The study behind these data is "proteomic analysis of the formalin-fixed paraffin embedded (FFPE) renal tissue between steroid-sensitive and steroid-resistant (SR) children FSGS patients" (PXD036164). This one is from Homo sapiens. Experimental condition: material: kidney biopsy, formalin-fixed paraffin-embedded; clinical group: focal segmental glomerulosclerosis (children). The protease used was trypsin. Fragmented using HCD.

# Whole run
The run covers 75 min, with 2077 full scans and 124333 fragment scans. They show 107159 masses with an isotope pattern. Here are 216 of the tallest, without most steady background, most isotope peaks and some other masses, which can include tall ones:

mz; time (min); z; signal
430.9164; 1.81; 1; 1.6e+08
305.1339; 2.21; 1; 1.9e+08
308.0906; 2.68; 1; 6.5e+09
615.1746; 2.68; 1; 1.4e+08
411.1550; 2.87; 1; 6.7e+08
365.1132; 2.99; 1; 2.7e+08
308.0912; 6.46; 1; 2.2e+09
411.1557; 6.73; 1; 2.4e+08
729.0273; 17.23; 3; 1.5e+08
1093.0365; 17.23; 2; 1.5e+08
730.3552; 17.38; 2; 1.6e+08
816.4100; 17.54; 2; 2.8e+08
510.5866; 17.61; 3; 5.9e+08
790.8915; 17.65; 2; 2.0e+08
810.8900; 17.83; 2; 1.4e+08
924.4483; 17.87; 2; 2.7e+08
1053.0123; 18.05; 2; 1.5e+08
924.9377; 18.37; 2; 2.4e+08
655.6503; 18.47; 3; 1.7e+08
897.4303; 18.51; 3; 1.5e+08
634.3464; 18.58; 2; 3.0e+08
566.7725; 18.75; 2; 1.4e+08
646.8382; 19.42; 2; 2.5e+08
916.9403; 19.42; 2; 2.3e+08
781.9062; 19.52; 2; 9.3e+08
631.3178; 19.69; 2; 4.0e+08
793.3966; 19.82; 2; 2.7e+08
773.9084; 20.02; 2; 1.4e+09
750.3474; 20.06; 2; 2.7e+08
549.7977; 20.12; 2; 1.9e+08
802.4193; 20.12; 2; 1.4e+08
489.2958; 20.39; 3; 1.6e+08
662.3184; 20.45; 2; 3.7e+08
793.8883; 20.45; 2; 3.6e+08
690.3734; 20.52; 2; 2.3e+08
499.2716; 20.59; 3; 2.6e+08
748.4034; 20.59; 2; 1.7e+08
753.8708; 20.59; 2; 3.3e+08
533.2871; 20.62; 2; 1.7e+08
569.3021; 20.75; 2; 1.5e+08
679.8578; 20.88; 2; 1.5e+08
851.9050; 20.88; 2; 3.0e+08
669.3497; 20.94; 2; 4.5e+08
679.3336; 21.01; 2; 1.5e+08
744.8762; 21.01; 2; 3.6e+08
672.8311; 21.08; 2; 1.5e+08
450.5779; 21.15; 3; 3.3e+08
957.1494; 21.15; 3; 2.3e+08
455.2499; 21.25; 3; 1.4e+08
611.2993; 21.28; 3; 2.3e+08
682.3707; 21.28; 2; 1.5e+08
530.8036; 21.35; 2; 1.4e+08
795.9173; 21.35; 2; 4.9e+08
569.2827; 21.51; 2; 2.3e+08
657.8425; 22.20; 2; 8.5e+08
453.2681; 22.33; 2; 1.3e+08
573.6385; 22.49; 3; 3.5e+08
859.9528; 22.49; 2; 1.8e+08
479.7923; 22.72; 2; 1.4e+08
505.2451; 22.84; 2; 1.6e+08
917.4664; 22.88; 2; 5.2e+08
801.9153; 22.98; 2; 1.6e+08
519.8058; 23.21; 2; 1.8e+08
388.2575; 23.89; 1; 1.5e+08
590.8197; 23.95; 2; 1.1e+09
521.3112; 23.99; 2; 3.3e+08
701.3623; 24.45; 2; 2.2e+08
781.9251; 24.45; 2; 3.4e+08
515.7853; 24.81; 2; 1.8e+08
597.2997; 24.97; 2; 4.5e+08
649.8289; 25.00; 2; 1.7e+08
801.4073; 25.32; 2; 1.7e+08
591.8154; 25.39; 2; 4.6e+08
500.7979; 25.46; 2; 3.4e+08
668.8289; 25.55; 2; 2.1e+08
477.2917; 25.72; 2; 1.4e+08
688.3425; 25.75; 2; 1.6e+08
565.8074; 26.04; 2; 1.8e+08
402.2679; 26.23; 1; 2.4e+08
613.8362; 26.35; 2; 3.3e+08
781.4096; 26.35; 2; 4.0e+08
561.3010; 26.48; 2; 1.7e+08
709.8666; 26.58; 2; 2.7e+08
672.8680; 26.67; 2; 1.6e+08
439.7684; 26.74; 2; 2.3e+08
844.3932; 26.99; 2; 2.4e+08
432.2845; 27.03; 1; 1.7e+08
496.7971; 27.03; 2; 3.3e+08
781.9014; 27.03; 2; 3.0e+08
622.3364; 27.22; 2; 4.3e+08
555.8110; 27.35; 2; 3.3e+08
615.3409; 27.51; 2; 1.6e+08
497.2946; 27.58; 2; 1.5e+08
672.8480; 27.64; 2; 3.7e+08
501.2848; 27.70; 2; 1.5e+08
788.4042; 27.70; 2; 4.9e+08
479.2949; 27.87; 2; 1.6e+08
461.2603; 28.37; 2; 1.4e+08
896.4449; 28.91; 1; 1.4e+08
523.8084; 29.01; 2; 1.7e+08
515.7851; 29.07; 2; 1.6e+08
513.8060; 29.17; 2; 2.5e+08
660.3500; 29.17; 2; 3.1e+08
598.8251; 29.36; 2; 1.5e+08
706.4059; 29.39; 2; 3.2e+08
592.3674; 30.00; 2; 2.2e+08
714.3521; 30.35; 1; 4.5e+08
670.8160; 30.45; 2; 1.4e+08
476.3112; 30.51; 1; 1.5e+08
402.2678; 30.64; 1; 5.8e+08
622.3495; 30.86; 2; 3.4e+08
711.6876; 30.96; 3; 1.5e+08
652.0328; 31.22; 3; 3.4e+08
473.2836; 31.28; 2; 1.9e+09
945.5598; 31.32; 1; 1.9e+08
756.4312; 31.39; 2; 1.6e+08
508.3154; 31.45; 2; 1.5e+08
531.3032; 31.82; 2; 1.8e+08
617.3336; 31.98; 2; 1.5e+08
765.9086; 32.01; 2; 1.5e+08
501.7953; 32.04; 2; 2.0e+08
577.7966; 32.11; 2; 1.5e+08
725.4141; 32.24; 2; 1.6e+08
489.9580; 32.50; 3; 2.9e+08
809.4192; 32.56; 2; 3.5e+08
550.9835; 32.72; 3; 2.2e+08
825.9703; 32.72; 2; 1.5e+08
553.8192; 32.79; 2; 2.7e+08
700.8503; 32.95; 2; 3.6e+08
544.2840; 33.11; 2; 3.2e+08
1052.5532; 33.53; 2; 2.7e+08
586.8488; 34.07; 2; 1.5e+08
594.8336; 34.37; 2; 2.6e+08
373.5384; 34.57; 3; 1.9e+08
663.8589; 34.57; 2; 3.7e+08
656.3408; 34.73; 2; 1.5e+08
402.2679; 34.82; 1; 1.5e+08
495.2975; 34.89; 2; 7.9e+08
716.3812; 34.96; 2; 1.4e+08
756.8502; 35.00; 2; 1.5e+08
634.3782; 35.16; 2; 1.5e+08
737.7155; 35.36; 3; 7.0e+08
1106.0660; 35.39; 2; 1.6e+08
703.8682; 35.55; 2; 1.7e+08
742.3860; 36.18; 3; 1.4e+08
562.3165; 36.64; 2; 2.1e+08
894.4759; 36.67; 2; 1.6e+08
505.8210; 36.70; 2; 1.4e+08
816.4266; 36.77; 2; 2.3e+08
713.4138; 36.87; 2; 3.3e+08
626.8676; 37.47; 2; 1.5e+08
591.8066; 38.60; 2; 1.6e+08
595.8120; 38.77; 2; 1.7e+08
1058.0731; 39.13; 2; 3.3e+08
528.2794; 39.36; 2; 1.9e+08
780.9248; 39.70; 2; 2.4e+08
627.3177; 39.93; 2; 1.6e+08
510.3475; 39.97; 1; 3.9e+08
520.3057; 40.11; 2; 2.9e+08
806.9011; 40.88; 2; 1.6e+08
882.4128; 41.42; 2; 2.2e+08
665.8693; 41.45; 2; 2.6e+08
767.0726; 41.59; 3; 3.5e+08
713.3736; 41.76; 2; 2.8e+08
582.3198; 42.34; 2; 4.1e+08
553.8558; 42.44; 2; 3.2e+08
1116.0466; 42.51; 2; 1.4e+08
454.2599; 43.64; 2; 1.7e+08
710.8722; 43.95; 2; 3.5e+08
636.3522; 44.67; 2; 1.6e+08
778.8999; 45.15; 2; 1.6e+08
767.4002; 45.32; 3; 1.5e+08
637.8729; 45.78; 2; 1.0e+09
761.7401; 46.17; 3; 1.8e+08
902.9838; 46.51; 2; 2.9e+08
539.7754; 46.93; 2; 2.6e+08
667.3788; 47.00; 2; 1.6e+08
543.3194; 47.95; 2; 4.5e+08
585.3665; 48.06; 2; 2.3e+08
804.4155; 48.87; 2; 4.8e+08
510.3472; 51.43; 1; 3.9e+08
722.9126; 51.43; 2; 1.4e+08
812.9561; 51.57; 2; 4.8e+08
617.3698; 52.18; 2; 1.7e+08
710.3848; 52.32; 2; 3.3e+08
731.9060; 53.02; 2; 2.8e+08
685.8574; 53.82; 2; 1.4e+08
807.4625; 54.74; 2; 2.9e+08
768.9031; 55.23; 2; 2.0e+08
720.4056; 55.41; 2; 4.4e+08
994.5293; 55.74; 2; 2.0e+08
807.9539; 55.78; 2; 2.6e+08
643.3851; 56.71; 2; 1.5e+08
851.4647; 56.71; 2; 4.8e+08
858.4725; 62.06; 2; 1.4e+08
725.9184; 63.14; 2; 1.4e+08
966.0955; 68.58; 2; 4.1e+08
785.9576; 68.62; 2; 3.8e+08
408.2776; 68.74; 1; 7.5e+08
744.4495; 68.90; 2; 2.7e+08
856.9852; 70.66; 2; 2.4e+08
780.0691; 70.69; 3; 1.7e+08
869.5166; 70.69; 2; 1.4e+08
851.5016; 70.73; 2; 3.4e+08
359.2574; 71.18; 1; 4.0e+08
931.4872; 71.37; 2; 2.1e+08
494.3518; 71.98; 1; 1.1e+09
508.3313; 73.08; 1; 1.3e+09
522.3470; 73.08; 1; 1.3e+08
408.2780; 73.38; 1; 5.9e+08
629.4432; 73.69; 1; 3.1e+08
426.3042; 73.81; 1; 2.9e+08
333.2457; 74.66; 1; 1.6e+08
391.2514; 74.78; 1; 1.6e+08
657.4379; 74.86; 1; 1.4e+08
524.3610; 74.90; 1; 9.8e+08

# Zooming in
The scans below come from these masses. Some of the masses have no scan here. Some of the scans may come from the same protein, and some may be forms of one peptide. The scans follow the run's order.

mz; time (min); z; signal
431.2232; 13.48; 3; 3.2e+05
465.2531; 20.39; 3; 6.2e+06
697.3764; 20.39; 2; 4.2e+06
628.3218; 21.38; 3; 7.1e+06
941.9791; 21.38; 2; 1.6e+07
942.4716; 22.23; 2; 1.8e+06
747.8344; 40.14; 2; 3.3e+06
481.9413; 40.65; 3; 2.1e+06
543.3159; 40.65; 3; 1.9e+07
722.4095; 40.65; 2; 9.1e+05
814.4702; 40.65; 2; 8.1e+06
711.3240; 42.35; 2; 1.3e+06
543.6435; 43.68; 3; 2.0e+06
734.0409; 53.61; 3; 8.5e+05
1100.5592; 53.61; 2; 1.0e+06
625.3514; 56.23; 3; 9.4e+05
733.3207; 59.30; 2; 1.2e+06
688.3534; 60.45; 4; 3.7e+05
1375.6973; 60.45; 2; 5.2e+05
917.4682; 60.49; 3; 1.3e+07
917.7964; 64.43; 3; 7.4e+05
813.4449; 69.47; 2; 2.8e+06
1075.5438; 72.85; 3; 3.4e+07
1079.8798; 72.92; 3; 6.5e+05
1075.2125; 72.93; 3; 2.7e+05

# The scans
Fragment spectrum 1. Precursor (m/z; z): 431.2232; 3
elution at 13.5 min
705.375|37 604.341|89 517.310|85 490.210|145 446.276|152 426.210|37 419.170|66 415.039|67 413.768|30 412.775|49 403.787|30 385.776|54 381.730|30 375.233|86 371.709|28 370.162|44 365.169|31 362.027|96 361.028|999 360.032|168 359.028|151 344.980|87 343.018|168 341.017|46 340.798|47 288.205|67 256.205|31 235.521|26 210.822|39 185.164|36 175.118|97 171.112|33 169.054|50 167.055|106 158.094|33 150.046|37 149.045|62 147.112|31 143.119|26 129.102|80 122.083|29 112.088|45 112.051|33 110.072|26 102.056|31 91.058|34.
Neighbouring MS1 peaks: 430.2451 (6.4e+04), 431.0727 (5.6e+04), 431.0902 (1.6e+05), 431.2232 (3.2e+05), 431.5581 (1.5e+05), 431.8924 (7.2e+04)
ID: RM[Oxidation]DAPTSAAVTR
Probability correct: 99%
Could also be: none
From: Aldo-keto reductase family 7 member A3 (AKR7A3, O95154) (or a close relative)
Peak annotations:
112.088 → Imm-R-NH3
158.094 → y1-NH3
175.118 → y1
375.233 → y3
419.170 → b3
426.210 → b4-CH4SO
446.276 → y4
490.210 → b4
517.310 → y5
604.341 → y6
705.375 → y7

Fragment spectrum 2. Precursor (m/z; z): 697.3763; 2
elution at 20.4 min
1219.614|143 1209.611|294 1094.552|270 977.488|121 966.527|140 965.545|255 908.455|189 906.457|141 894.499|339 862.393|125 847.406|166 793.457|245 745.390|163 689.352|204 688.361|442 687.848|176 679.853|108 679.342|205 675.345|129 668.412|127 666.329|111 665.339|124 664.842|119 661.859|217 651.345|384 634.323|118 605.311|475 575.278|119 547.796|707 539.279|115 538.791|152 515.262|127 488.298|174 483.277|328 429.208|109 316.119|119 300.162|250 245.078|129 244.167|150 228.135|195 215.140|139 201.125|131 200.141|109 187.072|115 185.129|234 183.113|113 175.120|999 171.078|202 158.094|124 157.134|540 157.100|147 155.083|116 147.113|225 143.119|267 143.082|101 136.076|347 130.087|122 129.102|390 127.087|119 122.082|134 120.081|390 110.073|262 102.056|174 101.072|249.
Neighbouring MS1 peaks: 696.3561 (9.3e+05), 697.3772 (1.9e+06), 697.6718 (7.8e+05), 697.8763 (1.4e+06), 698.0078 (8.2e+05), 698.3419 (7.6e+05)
ID: ALDEATK[Methyl]YALER
Probability correct: 90%
Could also be: none
From: Medium-chain specific acyl-CoA dehydrogenase, mitochondrial (ACADM, P11310)
Peak annotations:
102.056 → Imm-E
136.076 → Imm-Y
157.134 → a2
158.094 → y1-NH3
175.120 → y1
185.129 → b2
244.167 → int TK[Methyl]
245.078 → int DE
483.277 → y8^2
538.791 → y9-H2O^2
539.279 → y9-NH3^2
547.796 → y9^2
605.311 → y10^2
634.323 → y5-NH3
651.345 → y5
661.859 → y11^2
688.361 → prec-H2O^2
793.457 → y6
894.499 → y7
906.457 → b8
965.545 → y8
977.488 → b9
1209.611 → y10
1219.614 → b11

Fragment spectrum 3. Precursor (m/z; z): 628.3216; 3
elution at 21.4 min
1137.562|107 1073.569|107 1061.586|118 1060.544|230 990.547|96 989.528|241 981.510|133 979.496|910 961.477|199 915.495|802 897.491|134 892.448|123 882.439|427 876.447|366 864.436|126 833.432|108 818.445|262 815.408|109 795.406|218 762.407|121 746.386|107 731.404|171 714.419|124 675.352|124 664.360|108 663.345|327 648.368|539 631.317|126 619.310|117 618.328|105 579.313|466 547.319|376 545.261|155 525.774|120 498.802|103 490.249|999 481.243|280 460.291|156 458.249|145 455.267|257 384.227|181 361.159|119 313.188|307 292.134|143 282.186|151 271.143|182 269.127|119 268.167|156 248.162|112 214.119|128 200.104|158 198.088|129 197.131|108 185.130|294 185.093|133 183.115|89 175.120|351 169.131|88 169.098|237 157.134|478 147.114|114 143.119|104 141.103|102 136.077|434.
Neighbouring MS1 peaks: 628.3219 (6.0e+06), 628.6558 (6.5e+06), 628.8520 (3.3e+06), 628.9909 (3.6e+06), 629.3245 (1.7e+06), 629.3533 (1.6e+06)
ID: ALQAAYGASAPSM[Oxidation]TSATLR
Probability correct: 99%
Could also be: none
From: Aldo-keto reductase family 7 member A3 (AKR7A3, O95154)
Peak annotations:
136.077 → Imm-Y
141.103 → int AP-CO
157.134 → a2
169.098 → int AP
175.120 → y1
185.093 → int PS
185.130 → b2
200.104 → int QA
271.143 → int QAA
292.134 → int AYG
313.188 → b3
384.227 → b4
455.267 → b5
458.249 → y9-CH4SO^2
460.291 → y4
481.243 → y9-H2O^2
490.249 → y9^2
525.774 → y10^2
547.319 → y5
618.328 → b6
648.368 → y6
675.352 → b7
746.386 → b8
795.406 → y7
815.408 → b9-H2O
818.445 → y8-CH4SO
833.432 → b9
864.436 → y8-H2O
882.439 → y8
915.495 → y9-CH4SO
961.477 → y9-H2O
979.496 → y9
1073.569 → y11-CH4SO
1137.562 → y11

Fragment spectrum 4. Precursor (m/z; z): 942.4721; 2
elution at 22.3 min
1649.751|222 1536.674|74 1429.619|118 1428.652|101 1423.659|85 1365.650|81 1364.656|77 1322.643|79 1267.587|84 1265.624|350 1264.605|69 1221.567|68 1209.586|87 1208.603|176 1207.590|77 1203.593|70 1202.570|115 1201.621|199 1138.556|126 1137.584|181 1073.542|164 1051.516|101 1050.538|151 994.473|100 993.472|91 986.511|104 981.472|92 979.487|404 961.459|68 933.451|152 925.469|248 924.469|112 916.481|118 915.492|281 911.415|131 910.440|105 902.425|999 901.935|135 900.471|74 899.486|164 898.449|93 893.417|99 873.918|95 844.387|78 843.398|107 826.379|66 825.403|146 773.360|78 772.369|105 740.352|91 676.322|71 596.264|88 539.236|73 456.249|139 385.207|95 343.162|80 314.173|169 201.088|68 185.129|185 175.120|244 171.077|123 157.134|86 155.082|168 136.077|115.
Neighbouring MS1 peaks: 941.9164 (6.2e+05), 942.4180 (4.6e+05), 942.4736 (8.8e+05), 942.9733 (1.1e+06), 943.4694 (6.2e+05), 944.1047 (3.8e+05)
Relative to scan 3, this peptide measures about 0.99 Da heavier. Shared peaks include that scan's b2, y1 and y9. Moved by the same mass: scan 3's b3 to 314.173, b4 to 385.207, b5 to 456.249, b7 to 676.322.
ID: ALQ[Deamidated]AAYGASAPSM[Oxidation]TSATLR
Probability correct: 80%
Could also be: ALQ[Deamidated]AAYGASAP[Oxidation]SMTSATLR (prob. 20%)
From: Aldo-keto reductase family 7 member A3 (AKR7A3, O95154)
Peak annotations (top candidate):
136.077 → Imm-Y
157.134 → a2
175.120 → y1
185.129 → b2
314.173 → b3
343.162 → int SAPS
385.207 → b4
456.249 → b5
676.322 → b7
915.492 → y9-CH4SO
933.451 → prec-H2O^2
961.459 → y9-H2O
979.487 → y9
1050.538 → y10
1201.621 → y13-CH4SO
1208.603 → y12
1265.624 → y13
1428.652 → y14

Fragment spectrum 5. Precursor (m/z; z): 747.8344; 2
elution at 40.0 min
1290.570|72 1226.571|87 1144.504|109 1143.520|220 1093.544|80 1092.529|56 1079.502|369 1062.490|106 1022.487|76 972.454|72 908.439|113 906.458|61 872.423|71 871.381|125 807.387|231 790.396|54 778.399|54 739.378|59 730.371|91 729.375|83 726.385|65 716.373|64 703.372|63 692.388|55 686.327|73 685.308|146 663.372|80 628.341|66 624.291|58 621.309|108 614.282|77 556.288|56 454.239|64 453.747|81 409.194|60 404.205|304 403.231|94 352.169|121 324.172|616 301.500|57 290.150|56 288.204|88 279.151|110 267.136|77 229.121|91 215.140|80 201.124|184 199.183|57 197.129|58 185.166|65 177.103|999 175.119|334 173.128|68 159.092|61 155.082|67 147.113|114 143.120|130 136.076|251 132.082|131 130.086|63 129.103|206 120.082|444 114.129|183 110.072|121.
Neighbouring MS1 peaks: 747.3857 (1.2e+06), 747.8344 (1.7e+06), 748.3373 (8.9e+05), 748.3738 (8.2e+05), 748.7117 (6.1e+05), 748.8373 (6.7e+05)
ID: [Carbamidomethyl]-FFGNTWAEM[Oxidation]YR
Probability correct: 70%
Could also be: none
From: Aldo-keto reductase family 7 member A3 (AKR7A3, O95154), if the peptide is right
Peak annotations:
120.082 → Imm-F
136.076 → Imm-Y
159.092 → Imm-W
175.119 → y1
177.103 → a1
324.172 → a2
352.169 → b2
409.194 → b3
621.309 → y5-CH4SO
624.291 → b5
685.308 → y5
807.387 → y6-CH4SO
871.381 → y6
908.439 → y7-CH4SO
1079.502 → y9-CH4SO
1143.520 → y9
1226.571 → y10-CH4SO
1290.570 → y10

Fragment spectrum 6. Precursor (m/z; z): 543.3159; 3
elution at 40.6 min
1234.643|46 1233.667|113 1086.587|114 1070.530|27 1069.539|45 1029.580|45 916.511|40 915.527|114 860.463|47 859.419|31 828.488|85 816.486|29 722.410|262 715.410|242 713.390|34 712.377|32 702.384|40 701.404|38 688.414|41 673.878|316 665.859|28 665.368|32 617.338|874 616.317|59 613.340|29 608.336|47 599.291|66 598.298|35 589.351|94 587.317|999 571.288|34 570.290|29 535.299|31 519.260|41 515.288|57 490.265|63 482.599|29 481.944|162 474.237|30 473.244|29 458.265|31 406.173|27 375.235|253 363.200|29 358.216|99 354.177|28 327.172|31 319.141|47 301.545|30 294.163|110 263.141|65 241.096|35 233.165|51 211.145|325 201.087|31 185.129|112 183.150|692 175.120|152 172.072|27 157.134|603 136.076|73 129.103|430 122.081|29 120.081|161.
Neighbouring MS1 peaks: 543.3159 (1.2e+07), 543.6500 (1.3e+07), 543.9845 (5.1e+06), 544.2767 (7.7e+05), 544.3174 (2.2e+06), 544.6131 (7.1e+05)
ID: AIPLFGNSLKPDSLR
Probability correct: 99%
Could also be: none
From: Aldo-keto reductase family 7 member A3 (AKR7A3, O95154)
Peak annotations:
120.081 → Imm-F
157.134 → a2
172.072 → int GN
175.120 → y1
183.150 → int IP-CO
185.129 → b2
211.145 → int IP
294.163 → y5^2
319.141 → int FGN
358.216 → int PLF
375.235 → y3
406.173 → int FGNS
458.265 → y8^2
473.244 → y4-NH3
490.265 → y4
515.288 → y9^2
570.290 → y5-NH3
587.317 → y5
608.336 → y11-H2O^2
617.338 → y11^2
665.368 → y12-NH3^2
673.878 → y12^2
713.390 → b7
715.410 → y6
722.410 → y13^2
828.488 → y7
915.527 → y8
1029.580 → y9
1086.587 → y10
1233.667 → y11

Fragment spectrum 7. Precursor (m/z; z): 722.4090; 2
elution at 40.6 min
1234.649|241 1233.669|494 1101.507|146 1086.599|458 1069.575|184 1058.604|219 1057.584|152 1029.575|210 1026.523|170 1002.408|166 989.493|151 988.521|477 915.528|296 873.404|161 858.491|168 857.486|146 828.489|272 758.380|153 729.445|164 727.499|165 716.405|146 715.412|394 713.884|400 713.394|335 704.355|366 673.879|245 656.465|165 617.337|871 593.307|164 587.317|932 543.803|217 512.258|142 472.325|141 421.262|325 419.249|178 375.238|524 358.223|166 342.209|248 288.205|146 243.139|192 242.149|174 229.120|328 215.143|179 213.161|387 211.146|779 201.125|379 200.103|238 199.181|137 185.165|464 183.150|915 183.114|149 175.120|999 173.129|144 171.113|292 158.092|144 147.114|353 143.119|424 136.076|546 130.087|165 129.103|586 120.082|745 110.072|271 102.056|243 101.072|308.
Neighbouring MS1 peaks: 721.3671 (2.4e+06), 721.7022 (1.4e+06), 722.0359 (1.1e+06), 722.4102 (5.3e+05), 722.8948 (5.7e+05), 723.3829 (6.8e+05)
Relative to scan 6, the neutral mass is about 184.12 Da lighter. The two peak together, so the shorter may have broken off the longer in the ion source. Recurring here: that scan's y6, y7, y8, y9, y10, y11, y11^2 and y12^2.
ID: PLFGNSLKPDSLR
Probability correct: 99%
Could also be: none
From: Aldo-keto reductase family 7 member A3 (AKR7A3, O95154)
Peak annotations:
120.082 → Imm-F
158.092 → y1-NH3
173.129 → int SL-CO
175.120 → y1
183.114 → int SL-H2O
183.150 → a2
201.125 → int SL
211.146 → b2
288.205 → y2
375.238 → y3
512.258 → b5-NH3
543.803 → y10^2
587.317 → y5
617.337 → y11^2
673.879 → y12^2
713.394 → prec-H2O^2
713.884 → prec-NH3^2
715.412 → y6
828.489 → y7
857.486 → b8
915.528 → y8
1029.575 → y9
1069.575 → b10
1086.599 → y10
1233.669 → y11

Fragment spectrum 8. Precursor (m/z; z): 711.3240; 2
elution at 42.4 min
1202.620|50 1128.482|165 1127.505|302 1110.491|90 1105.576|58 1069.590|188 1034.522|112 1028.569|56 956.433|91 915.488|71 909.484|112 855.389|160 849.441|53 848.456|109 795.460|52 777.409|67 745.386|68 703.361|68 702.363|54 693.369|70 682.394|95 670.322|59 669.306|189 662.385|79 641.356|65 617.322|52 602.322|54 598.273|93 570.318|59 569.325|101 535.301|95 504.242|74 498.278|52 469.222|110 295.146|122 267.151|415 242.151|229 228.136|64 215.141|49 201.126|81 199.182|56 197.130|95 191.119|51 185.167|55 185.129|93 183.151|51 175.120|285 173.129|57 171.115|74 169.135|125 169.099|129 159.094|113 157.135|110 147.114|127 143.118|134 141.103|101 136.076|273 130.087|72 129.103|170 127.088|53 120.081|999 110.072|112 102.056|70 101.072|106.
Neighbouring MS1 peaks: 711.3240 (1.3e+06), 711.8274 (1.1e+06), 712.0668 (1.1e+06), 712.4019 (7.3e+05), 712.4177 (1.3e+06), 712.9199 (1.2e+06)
ID: FFGNTWAEMYR
Probability correct: 99%
Could also be: none
From: Aldo-keto reductase family 7 member A3 (AKR7A3, O95154)
Peak annotations:
102.056 → Imm-E
120.081 → Imm-F
136.076 → Imm-Y
159.094 → Imm-W
175.120 → y1
267.151 → a2
295.146 → b2
469.222 → y3
598.273 → y4
669.306 → y5
855.389 → y6
956.433 → y7
1110.491 → y9-NH3
1127.505 → y9
Further peaks fit a co-eluting peptide: LGGLTQAPGNPVLAVQINQDK (3+, m/z 711.73): y1 147.114, b2 171.115, b3 228.136, y4 504.242, y6 745.386, b10 909.484, y8 915.488

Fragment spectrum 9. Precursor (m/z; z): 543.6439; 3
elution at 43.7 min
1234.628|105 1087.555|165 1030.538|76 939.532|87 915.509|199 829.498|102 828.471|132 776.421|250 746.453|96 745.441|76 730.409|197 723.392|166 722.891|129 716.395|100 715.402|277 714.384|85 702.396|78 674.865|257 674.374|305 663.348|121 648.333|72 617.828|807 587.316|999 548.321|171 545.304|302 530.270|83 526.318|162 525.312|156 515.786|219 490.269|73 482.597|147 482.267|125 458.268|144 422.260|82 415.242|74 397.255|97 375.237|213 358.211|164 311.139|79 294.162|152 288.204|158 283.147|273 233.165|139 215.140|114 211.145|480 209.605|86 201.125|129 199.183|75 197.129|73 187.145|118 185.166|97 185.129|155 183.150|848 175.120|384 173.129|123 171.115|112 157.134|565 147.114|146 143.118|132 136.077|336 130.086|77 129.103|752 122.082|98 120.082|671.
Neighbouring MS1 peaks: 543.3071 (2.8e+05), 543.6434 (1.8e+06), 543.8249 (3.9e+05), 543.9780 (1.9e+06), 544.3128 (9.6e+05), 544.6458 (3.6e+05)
Relative to scan 6, this peptide measures about 0.98 Da heavier. The peaks in common include that scan's y1, y3, y4, y5, y5^2, y6, y8 and y8^2. Moved by the same mass, divided by the ion's charge: that scan's b7 to 714.384, y9^2 to 515.786, y10 to 1087.555, y11 to 1234.628, y11^2 to 617.828.
ID: AIPLFGN[Deamidated]SLKPDSLR
Probability correct: 99%
Could also be: none
From: Aldo-keto reductase family 7 member A3 (AKR7A3, O95154)
Peak annotations:
120.082 → Imm-F
157.134 → a2
173.129 → int SL-CO
175.120 → y1
183.150 → int IP-CO
185.129 → b2
201.125 → int SL
211.145 → int IP
288.204 → y2
294.162 → y5^2
358.211 → y6^2
375.237 → y3
458.268 → y8^2
482.267 → y13^3
482.597 → y13^3 M+1
490.269 → y4
515.786 → y9^2
587.316 → y5
617.828 → y11^2
674.374 → y12^2
714.384 → b7
715.402 → y6
722.891 → y13^2
723.392 → y13^2 M+1
915.509 → y8
1030.538 → y9
1087.555 → y10
1234.628 → y11

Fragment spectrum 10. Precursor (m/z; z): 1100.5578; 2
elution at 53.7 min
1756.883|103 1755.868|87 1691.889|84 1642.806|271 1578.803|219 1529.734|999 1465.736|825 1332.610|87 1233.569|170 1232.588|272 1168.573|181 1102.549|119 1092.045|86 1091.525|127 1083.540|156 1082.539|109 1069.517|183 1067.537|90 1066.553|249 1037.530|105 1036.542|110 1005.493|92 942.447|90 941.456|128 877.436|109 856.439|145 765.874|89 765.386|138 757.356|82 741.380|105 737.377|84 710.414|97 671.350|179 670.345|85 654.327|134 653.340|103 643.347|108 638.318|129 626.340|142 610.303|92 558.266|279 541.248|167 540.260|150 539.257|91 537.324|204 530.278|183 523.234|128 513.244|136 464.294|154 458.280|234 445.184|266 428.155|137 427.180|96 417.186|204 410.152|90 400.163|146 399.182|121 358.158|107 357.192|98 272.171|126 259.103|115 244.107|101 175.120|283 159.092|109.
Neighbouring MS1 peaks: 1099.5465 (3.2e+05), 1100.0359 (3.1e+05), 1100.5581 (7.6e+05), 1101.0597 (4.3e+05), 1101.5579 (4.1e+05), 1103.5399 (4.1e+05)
ID: SNGWILPTVYQGM[Oxidation]YNAITR
Probability correct: 90%
Could also be: none
From: Aldo-keto reductase family 7 member A3 (AKR7A3, O95154)
Peak annotations:
159.092 → Imm-W
175.120 → y1
244.107 → int GW
259.103 → b3
357.192 → int GWI
417.186 → a4
427.180 → b4-H2O
428.155 → b4-NH3
445.184 → b4
540.260 → b5-H2O
541.248 → b5-NH3
558.266 → b5
653.340 → b6-H2O
654.327 → b6-NH3
671.350 → b6
765.386 → y13^2
941.456 → y8
1069.517 → y9
1091.525 → prec-H2O^2
1092.045 → prec-NH3^2
1168.573 → y10-CH4SO
1232.588 → y10
1529.734 → y13
1642.806 → y14

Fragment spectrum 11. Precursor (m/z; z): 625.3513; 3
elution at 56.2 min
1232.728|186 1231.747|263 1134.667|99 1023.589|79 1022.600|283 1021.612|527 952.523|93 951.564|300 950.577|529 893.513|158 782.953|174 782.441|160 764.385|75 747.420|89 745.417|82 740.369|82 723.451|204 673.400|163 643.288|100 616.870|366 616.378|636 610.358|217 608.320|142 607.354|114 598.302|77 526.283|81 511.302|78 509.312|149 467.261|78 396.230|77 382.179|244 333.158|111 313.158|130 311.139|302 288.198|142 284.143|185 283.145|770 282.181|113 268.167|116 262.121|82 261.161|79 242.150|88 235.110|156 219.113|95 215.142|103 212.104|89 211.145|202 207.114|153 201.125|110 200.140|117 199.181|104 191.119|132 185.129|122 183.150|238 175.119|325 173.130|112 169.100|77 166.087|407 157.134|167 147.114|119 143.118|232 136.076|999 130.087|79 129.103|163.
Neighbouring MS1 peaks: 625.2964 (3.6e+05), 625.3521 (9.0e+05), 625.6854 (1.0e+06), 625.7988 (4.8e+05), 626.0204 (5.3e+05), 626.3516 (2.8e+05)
ID: FYAFNPLAGGLLTGK[Methyl]YK
Probability correct: 85%
Could also be: none
From: Aldo-keto reductase family 7 member A3 (AKR7A3, O95154)
Peak annotations:
129.103 → y1-H2O
130.087 → y1-NH3
136.076 → Imm-Y
147.114 → y1
157.134 → int LA-CO
183.150 → int PL-CO
185.129 → int LA
191.119 → int AF-CO
200.140 → int GK[Methyl]
207.114 → int YA-CO
211.145 → int PL
212.104 → int NP
215.142 → int LT
219.113 → int AF
235.110 → int YA
242.150 → int LAG
262.121 → int FN
282.181 → int PLA
283.145 → a2
311.139 → b2
333.158 → int AFN
382.179 → b3
396.230 → int NPLA
509.312 → y4
511.302 → y10^2
610.358 → y5
616.378 → y12^2
643.288 → b5
673.400 → y13^2
723.451 → y6
782.441 → y15^2
950.577 → y9
1021.612 → y10
1231.747 → y12

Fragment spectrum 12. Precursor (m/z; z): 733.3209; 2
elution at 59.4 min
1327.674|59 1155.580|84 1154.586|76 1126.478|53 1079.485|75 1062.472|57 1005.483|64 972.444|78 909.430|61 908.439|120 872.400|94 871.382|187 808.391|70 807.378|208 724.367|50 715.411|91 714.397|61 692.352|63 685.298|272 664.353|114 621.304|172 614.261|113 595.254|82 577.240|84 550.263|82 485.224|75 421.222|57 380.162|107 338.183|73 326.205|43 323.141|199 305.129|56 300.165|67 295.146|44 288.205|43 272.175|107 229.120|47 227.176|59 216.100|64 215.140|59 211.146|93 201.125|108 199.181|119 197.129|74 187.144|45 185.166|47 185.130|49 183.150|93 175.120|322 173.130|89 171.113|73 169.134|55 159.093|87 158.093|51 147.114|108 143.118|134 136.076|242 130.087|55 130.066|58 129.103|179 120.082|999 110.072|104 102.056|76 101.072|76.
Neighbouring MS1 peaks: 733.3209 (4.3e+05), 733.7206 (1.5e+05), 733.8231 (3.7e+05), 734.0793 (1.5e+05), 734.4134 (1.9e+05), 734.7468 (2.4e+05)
ID: [Formyl]-FFGNTWAEM[Oxidation]YR
Probability correct: 85%
Could also be: none
From: Aldo-keto reductase family 7 member A3 (AKR7A3, O95154)
Peak annotations:
102.056 → Imm-E
120.082 → Imm-F
136.076 → Imm-Y
158.093 → y1-NH3
159.093 → Imm-W
175.120 → y1
216.100 → int NT
295.146 → a2
305.129 → b2-H2O
323.141 → b2
338.183 → y2
380.162 → b3
421.222 → y3-CH4SO
485.224 → y3
550.263 → y4-CH4SO
577.240 → b5-H2O
595.254 → b5
614.261 → y4
621.304 → y5-CH4SO
685.298 → y5
807.378 → y6-CH4SO
871.382 → y6
1126.478 → y9-NH3

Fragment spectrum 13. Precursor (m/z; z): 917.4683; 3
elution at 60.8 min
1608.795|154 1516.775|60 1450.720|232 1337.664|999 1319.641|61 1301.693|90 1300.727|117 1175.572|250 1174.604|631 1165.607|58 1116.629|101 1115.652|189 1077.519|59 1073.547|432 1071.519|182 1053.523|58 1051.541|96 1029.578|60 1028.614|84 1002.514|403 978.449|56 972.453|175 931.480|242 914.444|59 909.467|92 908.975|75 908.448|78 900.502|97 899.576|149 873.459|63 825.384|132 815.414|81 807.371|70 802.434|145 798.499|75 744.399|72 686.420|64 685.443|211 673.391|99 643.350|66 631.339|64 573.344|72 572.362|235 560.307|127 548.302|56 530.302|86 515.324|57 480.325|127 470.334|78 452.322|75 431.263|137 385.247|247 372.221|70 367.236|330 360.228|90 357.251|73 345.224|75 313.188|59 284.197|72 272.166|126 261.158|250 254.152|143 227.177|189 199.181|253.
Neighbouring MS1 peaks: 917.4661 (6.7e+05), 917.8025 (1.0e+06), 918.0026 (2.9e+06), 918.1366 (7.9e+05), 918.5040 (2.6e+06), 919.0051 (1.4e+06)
ID: GHTEIDTAFVYSEGQSETILGGLGLR
Probability correct: 90%
Could also be: none
From: Aldo-keto reductase family 7 member A3 (AKR7A3, O95154)
Peak annotations:
345.224 → y3
515.324 → y5
572.362 → y6
685.443 → y7
807.371 → b8-H2O
825.384 → b8
899.576 → y9
972.453 → b9
1028.614 → y10
1053.523 → b10-H2O
1071.519 → b10
1115.652 → y11
1300.727 → y13
1516.775 → y15
Further peaks fit a co-eluting peptide: LLGTIYTAAEEIEAVGGK (2+, m/z 918.00): b2 227.177, y3 261.158, b3 284.197, y4 360.228, b4 385.247, y5 431.263, y6 560.307, y7 673.391, y8 802.434, y9 931.480, y10 1002.514, y12 1174.604, y13 1337.664

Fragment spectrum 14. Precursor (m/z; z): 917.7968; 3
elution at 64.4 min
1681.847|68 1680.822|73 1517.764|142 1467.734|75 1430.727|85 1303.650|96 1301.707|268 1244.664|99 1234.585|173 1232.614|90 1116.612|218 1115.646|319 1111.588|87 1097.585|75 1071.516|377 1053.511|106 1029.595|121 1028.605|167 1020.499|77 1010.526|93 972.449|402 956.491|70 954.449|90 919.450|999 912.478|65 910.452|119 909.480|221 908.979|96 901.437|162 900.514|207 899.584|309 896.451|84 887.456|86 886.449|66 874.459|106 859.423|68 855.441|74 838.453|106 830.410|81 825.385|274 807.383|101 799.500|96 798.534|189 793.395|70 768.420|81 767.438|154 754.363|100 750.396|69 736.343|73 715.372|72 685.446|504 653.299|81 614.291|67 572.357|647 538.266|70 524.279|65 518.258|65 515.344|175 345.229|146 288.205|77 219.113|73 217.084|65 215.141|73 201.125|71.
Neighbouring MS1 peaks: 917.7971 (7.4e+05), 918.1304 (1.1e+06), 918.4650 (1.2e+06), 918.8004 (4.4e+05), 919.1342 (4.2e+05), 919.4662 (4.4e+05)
Relative to scan 13, this peptide measures about 0.99 Da heavier. The peaks in common include scan 13's b9, b10, y3, y6, y7, y9, y10 and y11. Shifted by that mass: scan 13's y13 to 1301.707, y15 to 1517.764.
ID: GHTEIDTAFVYSEGQ[Deamidated]SETILGGLGLR
Probability correct: 95%
Could also be: none
From: Aldo-keto reductase family 7 member A3 (AKR7A3, O95154)
Peak annotations:
215.141 → int TI
217.084 → int DT
219.113 → int AF
288.205 → y2
345.229 → y3
538.266 → b5
572.357 → y6
653.299 → b6
685.446 → y7
736.343 → b7-H2O
750.396 → y15-H2O^2
798.534 → y8
807.383 → b8-H2O
825.385 → b8
899.584 → y9
954.449 → b9-H2O
972.449 → b9
1028.605 → y10
1053.511 → b10-H2O
1071.516 → b10
1115.646 → y11
1234.585 → b11
1244.664 → y12
1301.707 → y13
1430.727 → y14
1517.764 → y15
1680.822 → y16

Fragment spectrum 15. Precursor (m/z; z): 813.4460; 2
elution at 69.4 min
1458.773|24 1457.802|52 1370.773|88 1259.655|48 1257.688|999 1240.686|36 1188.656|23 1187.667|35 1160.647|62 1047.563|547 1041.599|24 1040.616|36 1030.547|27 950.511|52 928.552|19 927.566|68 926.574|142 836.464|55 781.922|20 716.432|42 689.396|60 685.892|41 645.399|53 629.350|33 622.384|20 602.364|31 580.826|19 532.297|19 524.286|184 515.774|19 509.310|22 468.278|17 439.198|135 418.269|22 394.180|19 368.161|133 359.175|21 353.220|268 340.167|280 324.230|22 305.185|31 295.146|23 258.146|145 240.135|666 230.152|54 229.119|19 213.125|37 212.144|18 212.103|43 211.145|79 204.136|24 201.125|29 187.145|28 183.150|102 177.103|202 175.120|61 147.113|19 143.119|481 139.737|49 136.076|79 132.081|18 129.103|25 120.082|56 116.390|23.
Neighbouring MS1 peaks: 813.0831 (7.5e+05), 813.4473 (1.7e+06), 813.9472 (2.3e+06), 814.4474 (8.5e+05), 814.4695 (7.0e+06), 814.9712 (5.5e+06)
ID: [Carbamidomethyl]-FYAFNPLAGGLLTGK
Probability correct: 75%
Could also be: none
From: Aldo-keto reductase family 7 member A3 (AKR7A3, O95154), if the peptide is right
Peak annotations:
120.082 → Imm-F
129.103 → y1-H2O
136.076 → Imm-Y
147.113 → y1
177.103 → a1
204.136 → y2
305.185 → y3
340.167 → a2
359.175 → int FNP
368.161 → b2
418.269 → y4
439.198 → b3
509.310 → int PLAGGL
645.399 → y7
716.432 → y8
926.574 → y10
1040.616 → y11
1187.667 → y12
1240.686 → y13-H2O

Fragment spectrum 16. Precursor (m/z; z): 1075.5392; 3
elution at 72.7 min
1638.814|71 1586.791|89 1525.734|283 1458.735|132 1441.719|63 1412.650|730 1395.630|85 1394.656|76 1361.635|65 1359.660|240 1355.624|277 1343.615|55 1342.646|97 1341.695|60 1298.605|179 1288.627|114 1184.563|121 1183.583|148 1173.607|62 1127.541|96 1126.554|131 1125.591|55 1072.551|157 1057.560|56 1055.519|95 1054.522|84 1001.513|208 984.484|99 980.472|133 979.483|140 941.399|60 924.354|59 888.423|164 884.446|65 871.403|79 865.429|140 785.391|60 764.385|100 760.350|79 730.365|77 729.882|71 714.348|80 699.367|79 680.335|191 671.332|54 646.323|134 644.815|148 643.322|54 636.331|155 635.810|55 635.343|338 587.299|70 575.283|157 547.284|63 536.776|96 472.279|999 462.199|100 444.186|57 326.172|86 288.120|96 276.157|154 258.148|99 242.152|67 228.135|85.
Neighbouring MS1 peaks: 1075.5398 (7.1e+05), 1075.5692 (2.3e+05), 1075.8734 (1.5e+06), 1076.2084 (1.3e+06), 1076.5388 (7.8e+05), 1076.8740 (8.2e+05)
ID: AFAGDIANQLATDAVQILGGN[Deamidated]GFNTEYPVEK
Probability correct: 85%
Could also be: AFAGDIANQLATDAVQILGGNGFN[Deamidated]TEYPVEK (prob. 10%)
From: Medium-chain specific acyl-CoA dehydrogenase, mitochondrial (ACADM, P11310)
Peak annotations (top candidate):
228.135 → int VQ
242.152 → int QL
258.148 → y2-H2O
276.157 → y2
288.120 → int ATD
326.172 → int PVE
444.186 → b5-H2O
462.199 → b5
472.279 → y4
575.283 → b6
635.343 → y5
646.323 → b7
764.385 → y6
865.429 → y7
871.403 → b9-NH3
888.423 → b9
979.483 → y8
984.484 → b10-NH3
1001.513 → b10
1054.522 → b11-H2O
1055.519 → b11-NH3
1072.551 → b11
1126.554 → y9
1173.607 → b12
1183.583 → y10
1288.627 → b13
1298.605 → y11
1342.646 → b14-NH3
1355.624 → y12
1359.660 → b14
1394.656 → y13-H2O
1395.630 → y13-NH3
1412.650 → y13
1441.719 → b15-NH3
1458.735 → b15
1525.734 → y14
1586.791 → b16
1638.814 → y15

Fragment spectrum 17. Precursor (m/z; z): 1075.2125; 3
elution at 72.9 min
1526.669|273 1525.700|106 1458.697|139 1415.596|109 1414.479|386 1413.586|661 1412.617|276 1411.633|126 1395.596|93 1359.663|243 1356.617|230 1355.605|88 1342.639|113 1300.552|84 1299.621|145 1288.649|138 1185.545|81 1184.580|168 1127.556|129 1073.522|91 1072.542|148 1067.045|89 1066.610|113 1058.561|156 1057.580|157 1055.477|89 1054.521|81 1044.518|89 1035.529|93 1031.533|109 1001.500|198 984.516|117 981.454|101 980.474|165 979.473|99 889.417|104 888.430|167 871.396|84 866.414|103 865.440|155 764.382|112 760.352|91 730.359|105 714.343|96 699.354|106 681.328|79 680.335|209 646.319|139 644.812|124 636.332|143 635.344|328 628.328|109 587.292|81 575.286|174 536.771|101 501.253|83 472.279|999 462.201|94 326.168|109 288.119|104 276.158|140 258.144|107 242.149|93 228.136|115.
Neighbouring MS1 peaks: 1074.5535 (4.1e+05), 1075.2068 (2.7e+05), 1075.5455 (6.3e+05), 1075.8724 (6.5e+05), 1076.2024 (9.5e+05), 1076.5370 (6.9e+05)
Compared with scan 16, this peptide measures about 0.98 Da lighter. The peaks in common include scan 16's b11, b14, y2, y4, y5, y6, y7 and y8.
ID: AFAGDIANQLATDAVQILGGNGFNTEYPVEK
Probability correct: 99%
Could also be: none
From: Medium-chain specific acyl-CoA dehydrogenase, mitochondrial (ACADM, P11310)
Peak annotations:
228.136 → int LGG
258.144 → y2-H2O
276.158 → y2
288.119 → int ATD
462.201 → b5
472.279 → y4
575.286 → b6
635.344 → y5
646.319 → b7
760.352 → b8
764.382 → y6
865.440 → y7
871.396 → b9-NH3
888.430 → b9
979.473 → y8
1001.500 → b10
1054.521 → b11-H2O
1072.542 → b11
1342.639 → b14-NH3
1359.663 → b14
1411.633 → y13
1458.697 → b15

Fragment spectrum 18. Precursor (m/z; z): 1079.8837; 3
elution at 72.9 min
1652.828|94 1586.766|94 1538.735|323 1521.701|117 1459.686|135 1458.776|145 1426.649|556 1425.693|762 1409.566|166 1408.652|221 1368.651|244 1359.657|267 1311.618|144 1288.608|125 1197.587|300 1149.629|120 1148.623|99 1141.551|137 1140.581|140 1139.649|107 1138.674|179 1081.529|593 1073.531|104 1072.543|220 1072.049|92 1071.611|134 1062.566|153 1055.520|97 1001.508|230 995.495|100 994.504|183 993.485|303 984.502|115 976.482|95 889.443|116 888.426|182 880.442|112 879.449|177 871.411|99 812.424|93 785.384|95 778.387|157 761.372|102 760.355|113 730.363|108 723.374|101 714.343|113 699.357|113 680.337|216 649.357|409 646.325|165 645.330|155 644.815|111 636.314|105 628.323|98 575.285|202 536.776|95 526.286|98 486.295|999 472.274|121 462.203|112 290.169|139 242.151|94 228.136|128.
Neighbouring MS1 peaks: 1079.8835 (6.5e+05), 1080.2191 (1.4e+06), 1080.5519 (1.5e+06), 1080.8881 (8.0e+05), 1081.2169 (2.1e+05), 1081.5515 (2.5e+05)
Relative to scan 17, this peptide measures about 14.01 Da heavier. The peaks in common include scan 17's b5, b6, b7, b8, b9, b10, b11 and b14. Shifted by that mass: scan 17's y2 to 290.169, y4 to 486.295, y5 to 649.357, y6 to 778.387, y7 to 879.449.
ID: AFAGDIANQLATDAVQILGGNGFNTEYPVE[Methyl]K
Probability correct: 65%
Could also be: AFAGDIANQLATDAVQILGGNGFNTEYPVEK[Methyl] (prob. 20%)
From: Medium-chain specific acyl-CoA dehydrogenase, mitochondrial (ACADM, P11310)
Peak annotations (top candidate):
228.136 → int VQ
242.151 → int QL
290.169 → y2
462.203 → b5
486.295 → y4
575.285 → b6
646.325 → b7
649.357 → y5
760.355 → b8
761.372 → y6-NH3
778.387 → y6
871.411 → b9-NH3
879.449 → y7
888.426 → b9
976.482 → y8-NH3
993.485 → y8
1001.508 → b10
1055.520 → b11-NH3
1072.543 → b11
1197.587 → y10
1288.608 → b13
1311.618 → y11
1359.657 → b14
1368.651 → y12
1408.652 → y13-NH3
1521.701 → y14-NH3
1538.735 → y14
1586.766 → b16

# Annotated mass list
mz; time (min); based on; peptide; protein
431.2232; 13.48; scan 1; RM[Oxidation]DAPTSAAVTR; AKR7A3 (or a close relative)
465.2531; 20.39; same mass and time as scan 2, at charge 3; ALDEATK[Methyl]YALER; ACADM
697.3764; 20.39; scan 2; ALDEATK[Methyl]YALER; ACADM
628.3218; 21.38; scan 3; ALQAAYGASAPSM[Oxidation]TSATLR; AKR7A3
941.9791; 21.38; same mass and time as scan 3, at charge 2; ALQAAYGASAPSM[Oxidation]TSATLR; AKR7A3
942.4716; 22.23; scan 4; ALQ[Deamidated]AAYGASAPSM[Oxidation]TSATLR (site uncertain); AKR7A3
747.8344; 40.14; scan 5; [Carbamidomethyl]-FFGNTWAEM[Oxidation]YR (uncertain); AKR7A3, if the peptide is right
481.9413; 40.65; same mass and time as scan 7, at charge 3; PLFGNSLKPDSLR; AKR7A3
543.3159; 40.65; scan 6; AIPLFGNSLKPDSLR; AKR7A3
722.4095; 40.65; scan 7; PLFGNSLKPDSLR; AKR7A3
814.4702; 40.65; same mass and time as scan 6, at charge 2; AIPLFGNSLKPDSLR; AKR7A3
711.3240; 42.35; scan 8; FFGNTWAEMYR; AKR7A3
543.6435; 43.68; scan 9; AIPLFGN[Deamidated]SLKPDSLR; AKR7A3
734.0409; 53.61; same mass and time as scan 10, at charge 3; SNGWILPTVYQGM[Oxidation]YNAITR; AKR7A3
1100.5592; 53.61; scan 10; SNGWILPTVYQGM[Oxidation]YNAITR; AKR7A3
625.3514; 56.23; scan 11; FYAFNPLAGGLLTGK[Methyl]YK; AKR7A3
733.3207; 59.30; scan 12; [Formyl]-FFGNTWAEM[Oxidation]YR; AKR7A3
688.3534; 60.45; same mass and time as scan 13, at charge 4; GHTEIDTAFVYSEGQSETILGGLGLR; AKR7A3
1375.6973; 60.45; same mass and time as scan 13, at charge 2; GHTEIDTAFVYSEGQSETILGGLGLR; AKR7A3
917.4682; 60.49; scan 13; GHTEIDTAFVYSEGQSETILGGLGLR; AKR7A3
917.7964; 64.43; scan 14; GHTEIDTAFVYSEGQ[Deamidated]SETILGGLGLR; AKR7A3
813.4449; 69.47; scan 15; [Carbamidomethyl]-FYAFNPLAGGLLTGK (uncertain); AKR7A3, if the peptide is right
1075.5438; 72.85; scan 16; AFAGDIANQLATDAVQILGGN[Deamidated]GFNTEYPVEK (site uncertain); ACADM
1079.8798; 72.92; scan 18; AFAGDIANQLATDAVQILGGNGFNTEYPVE[Methyl]K (site uncertain); ACADM
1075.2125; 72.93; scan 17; AFAGDIANQLATDAVQILGGNGFNTEYPVEK; ACADM

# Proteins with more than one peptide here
- Scans 1, 3, 4, 6, 7, 8, 9, 10, 11, 12, 13 and 14: 8 peptides of Aldo-keto reductase family 7 member A3 (AKR7A3, O95154). These scans cover residues 22-33, 39-64, 78-92, 159-177, 194-210, 223-233 and 251-269 of its 331 residues. 1 of the peptides could also come from a close relative. Scans 5 and 15 may belong here too.
- Scans 2, 16, 17 and 18: 2 peptides of Medium-chain specific acyl-CoA dehydrogenase, mitochondrial (ACADM, P11310). These scans cover residues 295-306 and 359-389 of its 421 residues.